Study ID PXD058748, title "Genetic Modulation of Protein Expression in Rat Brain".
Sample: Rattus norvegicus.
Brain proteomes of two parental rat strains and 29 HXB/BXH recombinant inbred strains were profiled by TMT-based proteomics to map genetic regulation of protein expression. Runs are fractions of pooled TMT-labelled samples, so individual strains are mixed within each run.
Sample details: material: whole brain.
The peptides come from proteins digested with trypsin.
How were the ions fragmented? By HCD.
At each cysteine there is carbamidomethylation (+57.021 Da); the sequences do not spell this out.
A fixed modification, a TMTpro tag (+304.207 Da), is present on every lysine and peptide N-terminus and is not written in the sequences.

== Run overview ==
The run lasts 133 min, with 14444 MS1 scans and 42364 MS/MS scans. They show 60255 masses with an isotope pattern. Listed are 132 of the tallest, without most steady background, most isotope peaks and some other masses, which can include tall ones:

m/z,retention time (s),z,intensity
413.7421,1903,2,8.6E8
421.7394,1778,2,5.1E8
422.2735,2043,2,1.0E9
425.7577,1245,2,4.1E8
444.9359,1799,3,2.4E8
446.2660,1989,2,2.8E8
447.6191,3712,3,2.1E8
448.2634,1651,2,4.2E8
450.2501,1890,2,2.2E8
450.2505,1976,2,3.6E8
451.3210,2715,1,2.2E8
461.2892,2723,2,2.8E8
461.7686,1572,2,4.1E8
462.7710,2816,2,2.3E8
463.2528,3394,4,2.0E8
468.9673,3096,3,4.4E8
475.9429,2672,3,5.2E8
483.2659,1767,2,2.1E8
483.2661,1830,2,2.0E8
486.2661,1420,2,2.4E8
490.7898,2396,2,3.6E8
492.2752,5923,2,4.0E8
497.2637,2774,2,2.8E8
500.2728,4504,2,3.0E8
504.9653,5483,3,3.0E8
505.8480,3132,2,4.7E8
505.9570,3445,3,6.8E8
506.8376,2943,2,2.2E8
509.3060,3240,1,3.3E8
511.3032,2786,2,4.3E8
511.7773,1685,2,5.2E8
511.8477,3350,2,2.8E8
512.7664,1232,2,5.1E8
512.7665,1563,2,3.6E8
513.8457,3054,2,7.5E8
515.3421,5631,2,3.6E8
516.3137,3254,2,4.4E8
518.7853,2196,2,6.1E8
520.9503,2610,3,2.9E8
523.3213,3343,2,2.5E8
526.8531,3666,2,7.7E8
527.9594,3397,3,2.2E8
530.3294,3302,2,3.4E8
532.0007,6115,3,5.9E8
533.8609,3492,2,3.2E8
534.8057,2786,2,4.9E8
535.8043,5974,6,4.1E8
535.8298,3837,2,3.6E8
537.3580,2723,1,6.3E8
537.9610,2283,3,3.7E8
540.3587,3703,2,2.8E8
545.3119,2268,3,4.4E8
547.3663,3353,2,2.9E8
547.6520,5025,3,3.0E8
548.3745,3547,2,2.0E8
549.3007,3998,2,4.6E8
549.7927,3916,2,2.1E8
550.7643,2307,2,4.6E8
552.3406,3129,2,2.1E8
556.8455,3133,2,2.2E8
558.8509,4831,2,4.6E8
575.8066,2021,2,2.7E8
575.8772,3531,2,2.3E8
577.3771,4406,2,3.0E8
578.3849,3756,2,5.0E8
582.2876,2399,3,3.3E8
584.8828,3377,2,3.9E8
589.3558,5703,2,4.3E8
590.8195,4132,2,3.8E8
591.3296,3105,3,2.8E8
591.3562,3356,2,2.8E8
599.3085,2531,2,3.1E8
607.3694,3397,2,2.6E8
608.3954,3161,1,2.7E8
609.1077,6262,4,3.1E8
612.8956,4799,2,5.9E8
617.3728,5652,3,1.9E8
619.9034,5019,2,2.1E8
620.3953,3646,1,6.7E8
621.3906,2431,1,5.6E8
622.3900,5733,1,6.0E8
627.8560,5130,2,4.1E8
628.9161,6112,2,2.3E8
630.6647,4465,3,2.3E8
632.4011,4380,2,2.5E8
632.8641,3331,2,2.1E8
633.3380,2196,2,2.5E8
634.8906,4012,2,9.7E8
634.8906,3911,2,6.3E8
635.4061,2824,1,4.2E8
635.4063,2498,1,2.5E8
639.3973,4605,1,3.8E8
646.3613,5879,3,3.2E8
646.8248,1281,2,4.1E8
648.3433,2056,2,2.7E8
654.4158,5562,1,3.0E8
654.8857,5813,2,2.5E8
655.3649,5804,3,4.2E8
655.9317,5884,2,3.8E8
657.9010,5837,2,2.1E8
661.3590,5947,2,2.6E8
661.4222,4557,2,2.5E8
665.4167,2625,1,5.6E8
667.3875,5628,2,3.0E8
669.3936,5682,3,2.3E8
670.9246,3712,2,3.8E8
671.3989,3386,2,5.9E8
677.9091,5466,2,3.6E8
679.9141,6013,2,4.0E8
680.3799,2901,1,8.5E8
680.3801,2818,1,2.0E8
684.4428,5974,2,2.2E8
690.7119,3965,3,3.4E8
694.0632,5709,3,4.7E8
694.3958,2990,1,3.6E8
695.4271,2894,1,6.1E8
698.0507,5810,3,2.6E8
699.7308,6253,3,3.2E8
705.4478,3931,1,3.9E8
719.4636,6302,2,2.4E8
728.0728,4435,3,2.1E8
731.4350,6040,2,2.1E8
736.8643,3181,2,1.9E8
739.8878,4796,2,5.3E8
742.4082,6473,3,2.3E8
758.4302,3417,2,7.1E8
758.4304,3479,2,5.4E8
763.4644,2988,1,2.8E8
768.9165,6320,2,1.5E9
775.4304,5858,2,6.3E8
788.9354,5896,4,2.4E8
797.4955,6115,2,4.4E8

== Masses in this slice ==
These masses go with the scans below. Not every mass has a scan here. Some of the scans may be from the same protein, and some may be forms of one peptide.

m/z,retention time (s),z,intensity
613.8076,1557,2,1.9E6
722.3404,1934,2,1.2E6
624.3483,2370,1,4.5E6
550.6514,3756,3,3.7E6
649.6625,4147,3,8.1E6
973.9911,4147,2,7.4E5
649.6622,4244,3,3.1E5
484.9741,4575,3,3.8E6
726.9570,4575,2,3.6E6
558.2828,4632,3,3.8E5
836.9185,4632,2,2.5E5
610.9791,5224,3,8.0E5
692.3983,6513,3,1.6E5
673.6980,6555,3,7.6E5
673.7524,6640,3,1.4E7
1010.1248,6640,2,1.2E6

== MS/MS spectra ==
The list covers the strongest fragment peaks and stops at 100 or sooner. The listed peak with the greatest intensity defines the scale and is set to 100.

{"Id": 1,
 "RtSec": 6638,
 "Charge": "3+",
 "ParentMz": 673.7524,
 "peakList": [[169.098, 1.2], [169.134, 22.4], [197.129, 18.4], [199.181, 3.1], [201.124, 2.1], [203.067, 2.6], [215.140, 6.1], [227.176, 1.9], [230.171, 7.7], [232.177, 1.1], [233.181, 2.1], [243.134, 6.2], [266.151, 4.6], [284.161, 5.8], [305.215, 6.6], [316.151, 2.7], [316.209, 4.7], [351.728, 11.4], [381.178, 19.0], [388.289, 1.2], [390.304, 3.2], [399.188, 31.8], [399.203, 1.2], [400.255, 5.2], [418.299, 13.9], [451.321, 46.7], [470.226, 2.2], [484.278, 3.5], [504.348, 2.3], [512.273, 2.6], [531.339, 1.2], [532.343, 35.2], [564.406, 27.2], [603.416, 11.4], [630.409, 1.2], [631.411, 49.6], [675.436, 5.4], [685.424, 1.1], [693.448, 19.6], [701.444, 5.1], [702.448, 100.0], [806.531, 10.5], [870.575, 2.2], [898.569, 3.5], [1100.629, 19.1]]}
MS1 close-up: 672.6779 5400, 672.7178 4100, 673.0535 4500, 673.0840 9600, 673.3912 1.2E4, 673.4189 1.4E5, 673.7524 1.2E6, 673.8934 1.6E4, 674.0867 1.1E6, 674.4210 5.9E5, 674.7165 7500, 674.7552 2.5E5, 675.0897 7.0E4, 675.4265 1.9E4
Labelled peaks: 451.32: y1 +K; 564.41: y2 +I; 693.45: y3 +E; 806.53: y4 +I; 418.30: b1 +L; 532.34: b2 +N; 631.41: b3 +V; 702.45: b4 +A; 898.57: b6 +PV; 1100.63: b8 +SD; 675.44: y3-H2O; 685.42: b4-NH3; 390.30: a1; 504.35: a2; 603.42: a3; 870.58: a6; 169.10: internal-AP; 169.13: internal-PV-CO; 197.13: internal-PV; 199.18: internal-II-CO; 203.07: internal-SD; 215.14: internal-IE-CO; 227.18: internal-II; 243.13: internal-IE; 266.15: internal-PVS-H2O; 284.16: internal-PVS; 316.15: internal-SDI; 399.19: internal-PVSD; 512.27: internal-PVSDI; 305.22: cleaved tag
Match: LNVAPVSDIIEIK, very high, 99%
From: Electron transfer flavoprotein subunit alpha, mitochondrial (Etfa, P13803)

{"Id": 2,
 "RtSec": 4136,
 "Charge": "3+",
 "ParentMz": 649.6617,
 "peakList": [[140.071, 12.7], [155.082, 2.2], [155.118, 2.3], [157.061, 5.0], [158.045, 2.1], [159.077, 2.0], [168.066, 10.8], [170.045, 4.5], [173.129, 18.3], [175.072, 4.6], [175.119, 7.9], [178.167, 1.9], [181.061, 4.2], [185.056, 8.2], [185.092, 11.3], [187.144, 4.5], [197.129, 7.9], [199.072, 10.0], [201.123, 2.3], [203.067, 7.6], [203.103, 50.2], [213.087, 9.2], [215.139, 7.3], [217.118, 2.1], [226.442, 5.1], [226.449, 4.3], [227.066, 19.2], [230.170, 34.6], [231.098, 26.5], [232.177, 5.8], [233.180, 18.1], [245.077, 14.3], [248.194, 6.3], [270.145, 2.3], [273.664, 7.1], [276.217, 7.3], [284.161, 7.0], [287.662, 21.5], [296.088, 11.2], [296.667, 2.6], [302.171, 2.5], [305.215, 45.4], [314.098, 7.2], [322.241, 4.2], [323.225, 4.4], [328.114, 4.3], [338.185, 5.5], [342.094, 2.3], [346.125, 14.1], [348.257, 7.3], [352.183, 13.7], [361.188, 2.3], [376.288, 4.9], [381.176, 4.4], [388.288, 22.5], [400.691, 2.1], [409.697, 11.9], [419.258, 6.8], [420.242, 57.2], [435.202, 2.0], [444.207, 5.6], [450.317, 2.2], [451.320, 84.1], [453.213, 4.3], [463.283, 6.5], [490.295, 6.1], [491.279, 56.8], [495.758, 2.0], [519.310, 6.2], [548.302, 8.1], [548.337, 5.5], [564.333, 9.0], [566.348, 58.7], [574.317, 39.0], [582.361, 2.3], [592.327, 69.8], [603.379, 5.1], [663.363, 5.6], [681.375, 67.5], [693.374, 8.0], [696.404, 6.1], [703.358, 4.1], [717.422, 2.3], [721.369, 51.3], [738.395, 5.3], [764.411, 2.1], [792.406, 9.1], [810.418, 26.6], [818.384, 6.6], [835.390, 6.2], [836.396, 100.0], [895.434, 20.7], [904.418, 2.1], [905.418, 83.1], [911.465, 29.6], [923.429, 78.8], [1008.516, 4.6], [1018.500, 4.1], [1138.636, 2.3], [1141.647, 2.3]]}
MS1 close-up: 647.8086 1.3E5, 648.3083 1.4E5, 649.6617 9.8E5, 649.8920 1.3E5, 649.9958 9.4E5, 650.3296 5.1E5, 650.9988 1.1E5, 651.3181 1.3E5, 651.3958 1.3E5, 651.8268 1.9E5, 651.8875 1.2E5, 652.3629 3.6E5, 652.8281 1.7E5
Labelled peaks: 451.32: y1 +K; 566.35: y2 +D; 681.38: y3 +D; 810.42: y4 +E; 911.47: y5 +T; 420.24: b1 +D; 491.28: b2 +A; 592.33: b3 +T; 721.37: b4 +E; 836.40: b5 +D; 923.43: b6 +S; 548.34: y2-H2O; 663.36: y3-H2O; 792.41: y4-H2O; 574.32: b3-H2O; 703.36: b4-H2O; 818.38: b5-H2O; 905.42: b6-H2O; 1018.50: b7-H2O; 463.28: a2; 564.33: a3; 693.37: a4; 895.43: a6; 173.13: internal-SI-CO; 175.07: internal-DS-CO; 185.06: internal-DS-H2O; 187.14: internal-IT-CO; 197.13: internal-IT-H2O; 201.12: internal-SI; 203.07: internal-DS; 203.10: internal-TE-CO; 213.09: internal-TE-H2O; 215.14: internal-IT; 227.07: internal-ED-H2O; 231.10: internal-TE; 245.08: internal-ED; 284.16: internal-SIT-H2O; 302.17: internal-SIT; 328.11: internal-TED-H2O; 346.13: internal-TED; 305.22: cleaved tag
Match: DATEDSITEDDK, very high, 99%
From: Overexpressed in colon carcinoma 1 protein homolog (P0CD96)

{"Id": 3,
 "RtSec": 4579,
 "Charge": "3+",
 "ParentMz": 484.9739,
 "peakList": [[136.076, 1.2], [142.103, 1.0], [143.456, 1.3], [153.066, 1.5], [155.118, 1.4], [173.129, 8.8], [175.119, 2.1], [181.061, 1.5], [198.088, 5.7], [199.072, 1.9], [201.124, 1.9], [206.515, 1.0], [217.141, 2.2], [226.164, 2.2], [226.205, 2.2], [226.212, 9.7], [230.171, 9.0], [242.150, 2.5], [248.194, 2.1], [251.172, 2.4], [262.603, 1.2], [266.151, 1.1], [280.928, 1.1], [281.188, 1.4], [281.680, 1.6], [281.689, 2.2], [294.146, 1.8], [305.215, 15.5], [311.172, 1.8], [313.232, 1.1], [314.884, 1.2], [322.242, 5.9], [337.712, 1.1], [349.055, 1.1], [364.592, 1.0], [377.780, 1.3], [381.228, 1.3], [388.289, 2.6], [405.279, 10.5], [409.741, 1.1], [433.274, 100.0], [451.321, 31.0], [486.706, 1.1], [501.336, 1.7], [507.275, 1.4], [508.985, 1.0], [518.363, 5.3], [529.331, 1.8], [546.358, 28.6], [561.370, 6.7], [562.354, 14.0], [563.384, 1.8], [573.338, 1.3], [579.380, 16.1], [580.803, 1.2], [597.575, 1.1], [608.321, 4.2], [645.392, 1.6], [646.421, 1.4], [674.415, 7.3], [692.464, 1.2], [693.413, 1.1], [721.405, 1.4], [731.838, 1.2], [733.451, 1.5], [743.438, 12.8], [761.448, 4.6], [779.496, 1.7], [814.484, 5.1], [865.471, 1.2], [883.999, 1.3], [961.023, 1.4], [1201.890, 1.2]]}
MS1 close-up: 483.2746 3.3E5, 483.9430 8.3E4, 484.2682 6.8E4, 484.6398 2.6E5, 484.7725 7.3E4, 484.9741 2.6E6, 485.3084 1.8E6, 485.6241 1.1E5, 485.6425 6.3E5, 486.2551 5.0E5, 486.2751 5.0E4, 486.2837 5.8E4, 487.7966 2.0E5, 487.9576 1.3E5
Labelled peaks: 451.32: y1 +K; 226.16: y1++; 579.38: y2 +Q; 692.46: y3 +L; 779.50: y4 +S; 433.27: b1 +Q; 546.36: b2 +I; 674.42: b3 +Q; 761.45: b4 +S; 561.37: y2-H2O; 562.35: y2-NH3; 281.68: y2-NH3++; 529.33: b2-NH3; 743.44: b4-H2O; 405.28: a1; 518.36: a2; 646.42: a3; 733.45: a4; 173.13: internal-SL-CO; 201.12: internal-SL; 242.15: internal-IQ; 305.22: cleaved tag
Match: QIQSLQK, high, 95%
From: cAMP-dependent protein kinase type I-alpha regulatory subunit (Prkar1a, P09456)

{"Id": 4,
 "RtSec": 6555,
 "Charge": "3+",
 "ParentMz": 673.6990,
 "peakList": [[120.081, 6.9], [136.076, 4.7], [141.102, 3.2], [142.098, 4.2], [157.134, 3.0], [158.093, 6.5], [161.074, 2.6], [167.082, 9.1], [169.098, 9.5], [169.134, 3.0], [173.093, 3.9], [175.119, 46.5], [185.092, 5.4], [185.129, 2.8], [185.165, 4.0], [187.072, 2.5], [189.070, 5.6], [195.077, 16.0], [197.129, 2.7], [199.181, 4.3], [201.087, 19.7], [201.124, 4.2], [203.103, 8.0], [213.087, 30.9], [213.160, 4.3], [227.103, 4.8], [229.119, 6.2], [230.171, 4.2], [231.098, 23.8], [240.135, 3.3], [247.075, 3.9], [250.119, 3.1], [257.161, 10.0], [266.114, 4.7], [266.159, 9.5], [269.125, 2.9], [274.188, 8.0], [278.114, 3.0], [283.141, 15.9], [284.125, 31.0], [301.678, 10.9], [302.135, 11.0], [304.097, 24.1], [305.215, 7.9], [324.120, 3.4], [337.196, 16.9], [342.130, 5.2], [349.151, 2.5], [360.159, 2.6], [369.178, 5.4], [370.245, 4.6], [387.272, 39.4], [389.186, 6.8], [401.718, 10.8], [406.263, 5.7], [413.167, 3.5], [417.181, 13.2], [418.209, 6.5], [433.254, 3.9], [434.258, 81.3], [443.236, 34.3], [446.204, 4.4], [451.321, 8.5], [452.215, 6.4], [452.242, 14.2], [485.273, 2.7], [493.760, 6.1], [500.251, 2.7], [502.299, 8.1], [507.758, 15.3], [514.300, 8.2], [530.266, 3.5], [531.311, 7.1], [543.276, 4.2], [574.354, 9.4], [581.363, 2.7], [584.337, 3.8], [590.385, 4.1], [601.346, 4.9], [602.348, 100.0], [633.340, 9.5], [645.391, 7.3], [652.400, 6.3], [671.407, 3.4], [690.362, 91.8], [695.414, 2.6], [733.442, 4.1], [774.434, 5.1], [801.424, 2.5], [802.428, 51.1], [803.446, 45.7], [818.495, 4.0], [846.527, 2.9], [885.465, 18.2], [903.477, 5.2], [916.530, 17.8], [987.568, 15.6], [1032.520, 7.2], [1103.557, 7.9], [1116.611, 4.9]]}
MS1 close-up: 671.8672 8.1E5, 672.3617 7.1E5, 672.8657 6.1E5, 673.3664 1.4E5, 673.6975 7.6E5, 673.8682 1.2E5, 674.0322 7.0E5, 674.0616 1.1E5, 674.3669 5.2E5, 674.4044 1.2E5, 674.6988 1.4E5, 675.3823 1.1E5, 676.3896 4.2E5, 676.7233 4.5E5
Labelled peaks: 175.12: y1 +R; 274.19: y2 +V; 387.27: y3 +L; 502.30: y4 +D; 633.34: y5 +M; 690.36: y6 +G; 803.45: y7 +L; 916.53: y8 +L; 987.57: y9 +A; 1116.61: y10 +E; 434.26: b1 +E; 531.31: b2 +P; 602.35: b3 +A; 802.43: b5 +AE; 903.48: b6 +T; 1032.52: b7 +E; 1103.56: b8 +A; 158.09: y1-NH3; 257.16: y2-NH3; 370.25: y3-NH3; 485.27: y4-NH3; 584.34: b3-H2O; 885.47: b6-H2O; 406.26: a1; 574.35: a3; 774.43: a5; 141.10: internal-PA-CO; 157.13: internal-AL-CO; 161.07: internal-GM-CO; 169.10: internal-PA; 173.09: internal-AE-CO; 185.13: internal-AL; 185.17: internal-LV-CO; 189.07: internal-GM; 201.09: internal-AE; 201.12: internal-DL-CO; 203.10: internal-ET-CO; 213.09: internal-ET-H2O; 213.16: internal-LV; 229.12: internal-DL; 231.10: internal-ET; 240.14: internal-PAA; 247.08: internal-MD; 284.13: internal-AET-H2O; 302.14: internal-AET; 304.10: internal-GMD; 360.16: internal-MDL; 369.18: internal-PAAE; 417.18: internal-LGMD; 305.22: cleaved tag
Match: EPAAETEALLGMDLVR, very high, 99%
From: Secernin-1 (Scrn1, Q6AY84)

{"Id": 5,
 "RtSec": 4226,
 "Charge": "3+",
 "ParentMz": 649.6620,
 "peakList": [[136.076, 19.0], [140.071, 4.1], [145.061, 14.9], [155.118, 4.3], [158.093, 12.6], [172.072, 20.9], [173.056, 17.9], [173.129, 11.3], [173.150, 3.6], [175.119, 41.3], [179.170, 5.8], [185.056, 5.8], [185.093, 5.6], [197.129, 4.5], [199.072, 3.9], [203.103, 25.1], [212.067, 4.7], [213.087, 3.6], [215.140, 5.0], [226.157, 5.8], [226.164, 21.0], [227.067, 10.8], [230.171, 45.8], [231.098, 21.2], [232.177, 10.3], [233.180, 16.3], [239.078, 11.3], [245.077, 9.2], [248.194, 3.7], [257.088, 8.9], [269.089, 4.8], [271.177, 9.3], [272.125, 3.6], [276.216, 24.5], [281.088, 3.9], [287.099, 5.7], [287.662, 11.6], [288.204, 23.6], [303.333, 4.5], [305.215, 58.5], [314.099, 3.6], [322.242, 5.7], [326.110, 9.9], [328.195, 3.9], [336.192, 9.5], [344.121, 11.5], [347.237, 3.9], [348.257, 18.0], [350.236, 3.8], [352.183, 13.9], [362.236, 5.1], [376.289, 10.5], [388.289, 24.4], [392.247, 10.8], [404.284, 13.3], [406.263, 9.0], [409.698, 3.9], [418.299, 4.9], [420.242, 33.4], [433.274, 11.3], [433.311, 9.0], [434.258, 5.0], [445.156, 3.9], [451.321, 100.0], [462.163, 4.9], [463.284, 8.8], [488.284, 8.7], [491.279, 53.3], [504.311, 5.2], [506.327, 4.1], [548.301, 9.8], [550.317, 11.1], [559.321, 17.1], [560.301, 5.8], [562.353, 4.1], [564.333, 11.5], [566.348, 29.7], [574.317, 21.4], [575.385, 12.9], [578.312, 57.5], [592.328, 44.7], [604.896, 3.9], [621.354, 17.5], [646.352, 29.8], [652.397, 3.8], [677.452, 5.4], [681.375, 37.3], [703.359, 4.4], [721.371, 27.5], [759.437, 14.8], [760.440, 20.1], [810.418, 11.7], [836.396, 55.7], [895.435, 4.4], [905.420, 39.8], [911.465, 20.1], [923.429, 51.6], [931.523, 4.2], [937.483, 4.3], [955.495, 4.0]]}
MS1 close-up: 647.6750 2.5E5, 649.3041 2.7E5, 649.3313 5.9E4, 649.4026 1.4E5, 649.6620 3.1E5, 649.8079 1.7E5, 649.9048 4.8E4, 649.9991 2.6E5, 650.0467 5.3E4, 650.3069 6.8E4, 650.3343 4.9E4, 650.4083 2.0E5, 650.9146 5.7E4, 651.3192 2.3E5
The same precursor as scan 2. The peaks in common include scan 2's b4, b5, b6, y1, y2, y3, y4 and y5.
Labelled peaks: 451.32: y1 +K; 226.16: y1++; 566.35: y2 +D; 681.38: y3 +D; 810.42: y4 +E; 911.47: y5 +T; 420.24: b1 +D; 491.28: b2 +A; 592.33: b3 +T; 721.37: b4 +E; 836.40: b5 +D; 923.43: b6 +S; 433.31: y1-H2O; 574.32: b3-H2O; 703.36: b4-H2O; 905.42: b6-H2O; 392.25: a1; 463.28: a2; 564.33: a3; 895.44: a6; 305.22: cleaved tag
Match: DATEDSITEDDK, very high, 99%
From: Overexpressed in colon carcinoma 1 protein homolog (P0CD96)

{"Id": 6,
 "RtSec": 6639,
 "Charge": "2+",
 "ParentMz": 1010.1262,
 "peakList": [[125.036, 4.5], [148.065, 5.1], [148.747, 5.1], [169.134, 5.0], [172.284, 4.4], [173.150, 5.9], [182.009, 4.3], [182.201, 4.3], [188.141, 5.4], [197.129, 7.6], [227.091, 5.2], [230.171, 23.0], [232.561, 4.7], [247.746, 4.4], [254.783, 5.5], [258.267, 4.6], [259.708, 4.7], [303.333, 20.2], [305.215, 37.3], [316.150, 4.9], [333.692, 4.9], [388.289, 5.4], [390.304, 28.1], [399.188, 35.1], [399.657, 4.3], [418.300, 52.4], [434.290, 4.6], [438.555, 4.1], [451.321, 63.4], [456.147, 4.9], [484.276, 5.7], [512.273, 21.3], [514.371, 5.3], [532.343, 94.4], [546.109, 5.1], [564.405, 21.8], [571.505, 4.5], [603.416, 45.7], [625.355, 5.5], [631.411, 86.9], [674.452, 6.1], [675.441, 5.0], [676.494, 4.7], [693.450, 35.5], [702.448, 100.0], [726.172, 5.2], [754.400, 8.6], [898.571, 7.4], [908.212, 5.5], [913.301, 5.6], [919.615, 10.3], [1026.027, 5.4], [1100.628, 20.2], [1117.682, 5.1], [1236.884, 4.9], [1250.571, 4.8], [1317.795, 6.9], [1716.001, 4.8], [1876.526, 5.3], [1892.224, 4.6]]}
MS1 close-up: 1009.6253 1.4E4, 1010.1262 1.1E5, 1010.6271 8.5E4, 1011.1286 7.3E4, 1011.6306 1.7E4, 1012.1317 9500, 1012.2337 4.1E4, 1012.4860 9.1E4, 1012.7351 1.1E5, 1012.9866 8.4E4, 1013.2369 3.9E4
Same neutral mass as scan 1, in a different charge state and at about the same time. The peaks in common include that scan's b2, b3, b4, b6, b8, y1, y2 and y3.
Labelled peaks: 451.32: y1 +K; 564.41: y2 +I; 693.45: y3 +E; 919.62: y5 +II; 1317.80: y9; 418.30: b1 +L; 532.34: b2 +N; 631.41: b3 +V; 702.45: b4 +A; 898.57: b6 +PV; 1100.63: b8 +SD; 434.29: y1-NH3; 675.44: y3-H2O; 390.30: a1; 603.42: a3; 674.45: a4; 169.13: internal-PV-CO; 197.13: internal-PV; 316.15: internal-SDI; 399.19: internal-PVSD; 512.27: internal-PVSDI; 625.36: internal-PVSDII; 305.22: cleaved tag
Match: LNVAPVSDIIEIK, very high, 99%
From: Electron transfer flavoprotein subunit alpha, mitochondrial (Etfa, P13803)

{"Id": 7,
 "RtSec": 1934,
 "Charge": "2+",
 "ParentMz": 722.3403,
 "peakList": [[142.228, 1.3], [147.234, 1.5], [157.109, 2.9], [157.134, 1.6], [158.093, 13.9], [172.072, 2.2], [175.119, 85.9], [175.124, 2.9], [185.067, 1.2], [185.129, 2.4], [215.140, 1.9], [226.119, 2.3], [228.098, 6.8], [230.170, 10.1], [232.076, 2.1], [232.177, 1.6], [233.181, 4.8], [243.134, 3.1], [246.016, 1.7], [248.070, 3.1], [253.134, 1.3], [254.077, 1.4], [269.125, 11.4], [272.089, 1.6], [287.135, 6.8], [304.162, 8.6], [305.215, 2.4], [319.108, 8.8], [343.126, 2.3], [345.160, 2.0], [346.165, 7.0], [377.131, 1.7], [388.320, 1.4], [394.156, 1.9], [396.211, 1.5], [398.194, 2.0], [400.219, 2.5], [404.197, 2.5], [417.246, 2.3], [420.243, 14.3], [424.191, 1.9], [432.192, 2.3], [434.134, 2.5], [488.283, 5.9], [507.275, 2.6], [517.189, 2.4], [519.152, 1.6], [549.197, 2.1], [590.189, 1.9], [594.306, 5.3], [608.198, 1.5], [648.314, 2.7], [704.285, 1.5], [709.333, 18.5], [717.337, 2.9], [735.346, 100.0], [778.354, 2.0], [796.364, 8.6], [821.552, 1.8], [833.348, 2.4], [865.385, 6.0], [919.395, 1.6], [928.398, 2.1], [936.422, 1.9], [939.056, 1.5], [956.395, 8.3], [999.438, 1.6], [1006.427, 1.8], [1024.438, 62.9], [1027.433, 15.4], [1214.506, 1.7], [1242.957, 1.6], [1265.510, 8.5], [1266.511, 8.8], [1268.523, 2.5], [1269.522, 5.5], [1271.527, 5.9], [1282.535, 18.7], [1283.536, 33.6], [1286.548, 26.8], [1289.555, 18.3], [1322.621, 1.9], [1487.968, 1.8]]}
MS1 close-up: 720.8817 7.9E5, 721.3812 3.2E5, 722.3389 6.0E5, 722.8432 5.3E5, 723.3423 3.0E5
Labelled peaks: 175.12: y1 +R; 304.16: y2 +E; 417.25: y3 +I; 488.28: y4 +A; 648.31: y5 +C; 735.35: y6 +S; 1024.44: y9 +SSD; 420.24: b1 +D; 507.28: b2 +S; 594.31: b3 +S; 709.33: b4 +D; 796.36: b5 +S; 956.40: b6 +C; 1027.43: b7 +A; 157.11: y1-H2O; 158.09: y1-NH3; 287.14: y2-NH3; 400.22: y3-NH3; 717.34: y6-H2O; 833.35: y7-NH3; 919.40: y8-H2O; 1006.43: y9-H2O; 778.35: b5-H2O; 928.40: a6; 999.44: a7; 157.13: internal-AI-CO; 185.13: internal-AI; 215.14: internal-IE-CO; 232.08: internal-CA; 243.13: internal-IE; 248.07: internal-SC; 319.11: internal-SCA; 345.16: internal-CAI; 377.13: internal-SSDS; 432.19: internal-SCAI; 434.13: internal-DSCA; 305.22: cleaved tag
Match: DSSDSCAIER, very high, 99%
From: TGF-beta activated kinase 1 (MAP3K7) binding protein 3 (Tab3, A0A8I6ABN5)

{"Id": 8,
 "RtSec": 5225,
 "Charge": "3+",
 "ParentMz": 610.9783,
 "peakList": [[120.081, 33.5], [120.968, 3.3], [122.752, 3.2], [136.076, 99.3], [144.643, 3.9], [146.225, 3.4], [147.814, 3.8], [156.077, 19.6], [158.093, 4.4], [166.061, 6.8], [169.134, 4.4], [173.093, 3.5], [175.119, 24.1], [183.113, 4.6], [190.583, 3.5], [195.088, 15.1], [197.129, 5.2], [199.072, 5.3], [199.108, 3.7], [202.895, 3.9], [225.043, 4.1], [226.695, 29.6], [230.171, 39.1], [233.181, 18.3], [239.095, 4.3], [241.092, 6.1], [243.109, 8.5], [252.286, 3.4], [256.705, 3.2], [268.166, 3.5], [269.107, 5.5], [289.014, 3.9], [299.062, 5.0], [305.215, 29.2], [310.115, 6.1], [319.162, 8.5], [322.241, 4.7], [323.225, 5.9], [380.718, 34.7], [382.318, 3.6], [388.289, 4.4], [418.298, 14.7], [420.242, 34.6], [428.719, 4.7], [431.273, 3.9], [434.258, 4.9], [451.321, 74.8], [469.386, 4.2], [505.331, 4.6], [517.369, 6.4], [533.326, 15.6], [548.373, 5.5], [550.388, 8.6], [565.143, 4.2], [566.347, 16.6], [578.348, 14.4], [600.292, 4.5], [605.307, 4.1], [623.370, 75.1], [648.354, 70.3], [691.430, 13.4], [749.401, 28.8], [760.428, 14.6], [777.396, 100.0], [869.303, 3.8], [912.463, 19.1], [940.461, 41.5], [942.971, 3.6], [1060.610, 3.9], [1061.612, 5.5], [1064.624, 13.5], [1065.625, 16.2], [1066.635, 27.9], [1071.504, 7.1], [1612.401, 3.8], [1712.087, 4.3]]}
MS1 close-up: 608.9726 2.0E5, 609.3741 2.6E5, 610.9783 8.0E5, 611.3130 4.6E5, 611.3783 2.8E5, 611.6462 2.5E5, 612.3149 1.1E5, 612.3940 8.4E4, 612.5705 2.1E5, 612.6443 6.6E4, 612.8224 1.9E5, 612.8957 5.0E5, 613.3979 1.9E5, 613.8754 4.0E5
Labelled peaks: 451.32: y1 +K; 566.35: y2 +D; 623.37: y3 +G; 760.43: y4 +H; 380.72: y4++; 420.24: b1 +D; 533.33: b2 +L; 648.35: b3 +D; 777.40: b4 +E; 940.46: b5 +Y; 1071.50: b6 +M; 505.33: a2; 749.40: a4; 912.46: a5; 605.31: precursor-NH3+++; 195.09: internal-HG; 269.11: internal-MH; 310.12: internal-HGD; 136.08: Y immonium; 305.22: cleaved tag
Match: DLDEYMHGDK, very high, 99%
From: Phosphorylated adapter RNA export protein (Phax, Q63068)

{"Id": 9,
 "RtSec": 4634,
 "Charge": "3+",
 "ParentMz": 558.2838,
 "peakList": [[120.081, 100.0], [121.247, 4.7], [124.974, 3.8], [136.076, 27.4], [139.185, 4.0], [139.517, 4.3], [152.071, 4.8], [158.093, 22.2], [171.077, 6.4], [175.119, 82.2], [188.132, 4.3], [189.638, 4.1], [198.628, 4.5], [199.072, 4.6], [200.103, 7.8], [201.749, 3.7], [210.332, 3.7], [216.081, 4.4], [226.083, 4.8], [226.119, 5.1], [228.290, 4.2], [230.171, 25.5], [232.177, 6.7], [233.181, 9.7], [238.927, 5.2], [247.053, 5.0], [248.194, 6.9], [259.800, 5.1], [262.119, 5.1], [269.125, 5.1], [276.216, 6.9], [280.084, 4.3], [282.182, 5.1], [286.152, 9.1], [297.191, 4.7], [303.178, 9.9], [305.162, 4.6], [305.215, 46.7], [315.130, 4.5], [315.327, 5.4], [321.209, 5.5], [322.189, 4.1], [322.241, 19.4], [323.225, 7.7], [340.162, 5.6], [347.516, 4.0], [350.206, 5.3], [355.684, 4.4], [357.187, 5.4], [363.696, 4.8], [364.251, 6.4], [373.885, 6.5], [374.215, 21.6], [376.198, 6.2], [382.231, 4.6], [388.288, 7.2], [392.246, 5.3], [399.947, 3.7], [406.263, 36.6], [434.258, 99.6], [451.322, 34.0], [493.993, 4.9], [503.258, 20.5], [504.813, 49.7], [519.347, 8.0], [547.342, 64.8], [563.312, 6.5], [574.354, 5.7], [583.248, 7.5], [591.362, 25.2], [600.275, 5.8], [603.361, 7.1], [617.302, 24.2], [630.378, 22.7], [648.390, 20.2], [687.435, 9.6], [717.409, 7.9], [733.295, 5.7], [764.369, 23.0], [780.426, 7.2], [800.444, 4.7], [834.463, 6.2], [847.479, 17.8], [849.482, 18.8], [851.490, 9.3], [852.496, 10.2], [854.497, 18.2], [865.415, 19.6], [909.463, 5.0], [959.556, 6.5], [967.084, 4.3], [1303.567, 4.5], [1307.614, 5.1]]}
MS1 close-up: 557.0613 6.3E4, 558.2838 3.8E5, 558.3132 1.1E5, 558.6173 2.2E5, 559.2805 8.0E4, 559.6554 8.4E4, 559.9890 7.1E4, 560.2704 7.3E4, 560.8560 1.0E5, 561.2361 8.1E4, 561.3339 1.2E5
Labelled peaks: 175.12: y1 +R; 303.18: y2 +Q; 374.22: y3 +A; 503.26: y4 +E; 617.30: y5 +N; 764.37: y6 +F; 865.42: y7 +T; 434.26: b1 +E; 547.34: b2 +L; 648.39: b3 +T; 909.46: b5 +CT; 158.09: y1-NH3; 286.15: y2-NH3; 357.19: y3-NH3; 600.28: y5-NH3; 630.38: b3-H2O; 406.26: a1; 519.35: a2; 200.10: internal-AQ; 262.12: internal-FN; 315.13: internal-NEA; 120.08: F immonium; 305.22: cleaved tag
Match: ELTCTFNEAQR, very high, 99%
From: G protein-coupled receptor kinase 3 (Grk3, P26819)

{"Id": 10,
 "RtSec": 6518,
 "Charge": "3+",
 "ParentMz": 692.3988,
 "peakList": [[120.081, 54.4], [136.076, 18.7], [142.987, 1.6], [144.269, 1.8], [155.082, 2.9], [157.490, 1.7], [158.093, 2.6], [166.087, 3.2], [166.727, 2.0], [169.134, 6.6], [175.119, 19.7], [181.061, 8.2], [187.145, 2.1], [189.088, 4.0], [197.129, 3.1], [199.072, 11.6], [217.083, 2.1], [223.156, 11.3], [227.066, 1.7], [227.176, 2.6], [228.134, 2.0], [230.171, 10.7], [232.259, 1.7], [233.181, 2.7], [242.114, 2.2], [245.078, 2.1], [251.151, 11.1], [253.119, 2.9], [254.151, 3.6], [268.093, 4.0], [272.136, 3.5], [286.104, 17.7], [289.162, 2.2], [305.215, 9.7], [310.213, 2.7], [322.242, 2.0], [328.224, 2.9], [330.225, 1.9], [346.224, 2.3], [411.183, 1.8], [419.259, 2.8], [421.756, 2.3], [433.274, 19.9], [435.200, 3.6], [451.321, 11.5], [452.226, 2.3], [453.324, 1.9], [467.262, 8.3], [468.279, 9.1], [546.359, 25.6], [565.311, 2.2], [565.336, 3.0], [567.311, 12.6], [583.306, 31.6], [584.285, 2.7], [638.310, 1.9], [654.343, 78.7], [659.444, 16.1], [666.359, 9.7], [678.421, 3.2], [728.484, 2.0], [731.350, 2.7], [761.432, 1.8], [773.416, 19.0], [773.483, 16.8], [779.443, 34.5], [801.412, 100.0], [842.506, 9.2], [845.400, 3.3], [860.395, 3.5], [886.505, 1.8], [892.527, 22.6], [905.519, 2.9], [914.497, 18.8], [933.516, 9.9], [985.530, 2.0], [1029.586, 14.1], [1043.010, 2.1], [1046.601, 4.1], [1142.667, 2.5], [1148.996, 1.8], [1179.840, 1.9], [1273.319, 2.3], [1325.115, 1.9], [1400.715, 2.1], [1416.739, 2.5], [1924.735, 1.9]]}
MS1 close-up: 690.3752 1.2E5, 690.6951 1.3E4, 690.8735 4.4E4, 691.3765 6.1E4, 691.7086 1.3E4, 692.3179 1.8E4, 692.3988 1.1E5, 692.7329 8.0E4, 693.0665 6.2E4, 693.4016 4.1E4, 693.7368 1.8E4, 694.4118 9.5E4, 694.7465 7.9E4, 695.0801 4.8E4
Labelled peaks: 175.12: y1 +R; 289.16: y2 +N; 452.23: y3 +Y; 565.31: y4 +L; 666.36: y5 +T; 779.44: y6 +I; 892.53: y7 +I; 1029.59: y8 +H; 1142.67: y9 +L; 1416.74: y11 +NC; 433.27: b1 +Q; 546.36: b2 +L; 659.44: b3 +L; 773.48: b4 +N; 933.52: b5 +C; 1046.60: b6 +L; 158.09: y1-NH3; 272.14: y2-NH3; 435.20: y3-NH3; 761.43: y6-H2O; 905.52: a5; 310.21: internal-IIT-H2O; 328.22: internal-IIT; 411.18: internal-CLH; 136.08: Y immonium; 305.22: cleaved tag
Match: QLLNCLHIITLYNR, very high, 99%
From: Glycogen phosphorylase, brain form (Pygb, P53534) (or a close relative)

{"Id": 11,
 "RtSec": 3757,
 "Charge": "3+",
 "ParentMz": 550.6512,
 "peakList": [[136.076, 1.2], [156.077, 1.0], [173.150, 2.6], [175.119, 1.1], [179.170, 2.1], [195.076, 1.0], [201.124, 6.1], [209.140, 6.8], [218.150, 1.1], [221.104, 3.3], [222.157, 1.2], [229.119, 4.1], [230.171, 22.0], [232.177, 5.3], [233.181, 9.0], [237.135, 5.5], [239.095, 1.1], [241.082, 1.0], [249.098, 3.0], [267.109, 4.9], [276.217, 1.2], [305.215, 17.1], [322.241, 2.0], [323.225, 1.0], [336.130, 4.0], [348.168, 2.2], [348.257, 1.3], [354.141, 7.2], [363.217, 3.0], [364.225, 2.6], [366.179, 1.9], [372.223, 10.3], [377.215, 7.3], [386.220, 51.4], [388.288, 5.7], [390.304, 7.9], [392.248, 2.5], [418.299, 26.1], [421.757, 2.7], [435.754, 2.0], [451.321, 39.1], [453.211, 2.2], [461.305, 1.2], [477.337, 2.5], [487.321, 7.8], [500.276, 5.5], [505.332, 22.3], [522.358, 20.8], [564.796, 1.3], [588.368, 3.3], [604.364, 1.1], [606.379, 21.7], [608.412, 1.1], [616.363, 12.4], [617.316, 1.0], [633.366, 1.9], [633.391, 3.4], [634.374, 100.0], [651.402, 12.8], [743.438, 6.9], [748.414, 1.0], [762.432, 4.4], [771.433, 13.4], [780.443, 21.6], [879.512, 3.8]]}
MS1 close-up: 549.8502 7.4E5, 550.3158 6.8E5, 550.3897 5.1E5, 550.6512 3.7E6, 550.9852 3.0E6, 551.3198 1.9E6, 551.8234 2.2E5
Labelled peaks: 451.32: y1 +K; 522.36: y2 +A; 651.40: y3 +E; 780.44: y4 +E; 879.51: y5 +V; 418.30: b1 +I; 505.33: b2 +S; 634.37: b3 +E; 771.43: b4 +H; 386.22: b4++; 435.75: b5++ +V; 500.28: b6++ +E; 564.80: b7++ +E; 633.39: y3-H2O; 762.43: y4-H2O; 487.32: b2-H2O; 616.36: b3-H2O; 377.22: b4-H2O++; 390.30: a1; 477.34: a2; 606.38: a3; 743.44: a4; 201.12: internal-VE-CO; 209.14: internal-HV-CO; 229.12: internal-VE; 237.14: internal-HV; 249.10: internal-EH-H2O; 267.11: internal-EH; 336.13: internal-SEH-H2O; 348.17: internal-EHV-H2O; 354.14: internal-SEH; 366.18: internal-EHV; 453.21: internal-SEHV; 305.22: cleaved tag
Match: ISEHVEEAK, very high, 99%
From: Syntaxin-3 (Stx3, Q08849)

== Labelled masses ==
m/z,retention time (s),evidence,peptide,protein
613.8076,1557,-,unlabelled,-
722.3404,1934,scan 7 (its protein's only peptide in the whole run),DSSDSCAIER,Tab3 (rests on one peptide)
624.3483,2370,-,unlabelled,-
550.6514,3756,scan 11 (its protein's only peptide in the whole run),ISEHVEEAK,Stx3 (rests on one peptide)
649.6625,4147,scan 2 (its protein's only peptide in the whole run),DATEDSITEDDK,Overexpressed in colon carcinoma 1 protein homolog (P0CD96) (rests on one peptide)
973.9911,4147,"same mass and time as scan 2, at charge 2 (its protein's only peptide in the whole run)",DATEDSITEDDK,Overexpressed in colon carcinoma 1 protein homolog (P0CD96) (rests on one peptide)
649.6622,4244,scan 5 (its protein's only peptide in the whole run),DATEDSITEDDK,Overexpressed in colon carcinoma 1 protein homolog (P0CD96) (rests on one peptide)
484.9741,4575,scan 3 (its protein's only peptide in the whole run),QIQSLQK,Prkar1a (rests on one peptide)
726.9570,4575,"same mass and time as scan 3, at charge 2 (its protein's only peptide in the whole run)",QIQSLQK,Prkar1a (rests on one peptide)
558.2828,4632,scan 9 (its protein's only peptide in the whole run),ELTCTFNEAQR,Grk3 (rests on one peptide)
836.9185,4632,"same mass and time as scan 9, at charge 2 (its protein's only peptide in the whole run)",ELTCTFNEAQR,Grk3 (rests on one peptide)
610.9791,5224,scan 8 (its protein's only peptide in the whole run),DLDEYMHGDK,Phax (rests on one peptide)
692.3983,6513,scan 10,QLLNCLHIITLYNR,Pygb (or a close relative)
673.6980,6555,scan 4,EPAAETEALLGMDLVR,Scrn1
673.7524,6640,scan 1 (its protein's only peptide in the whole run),LNVAPVSDIIEIK,Etfa (rests on one peptide)
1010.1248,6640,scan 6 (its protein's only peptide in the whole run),LNVAPVSDIIEIK,Etfa (rests on one peptide)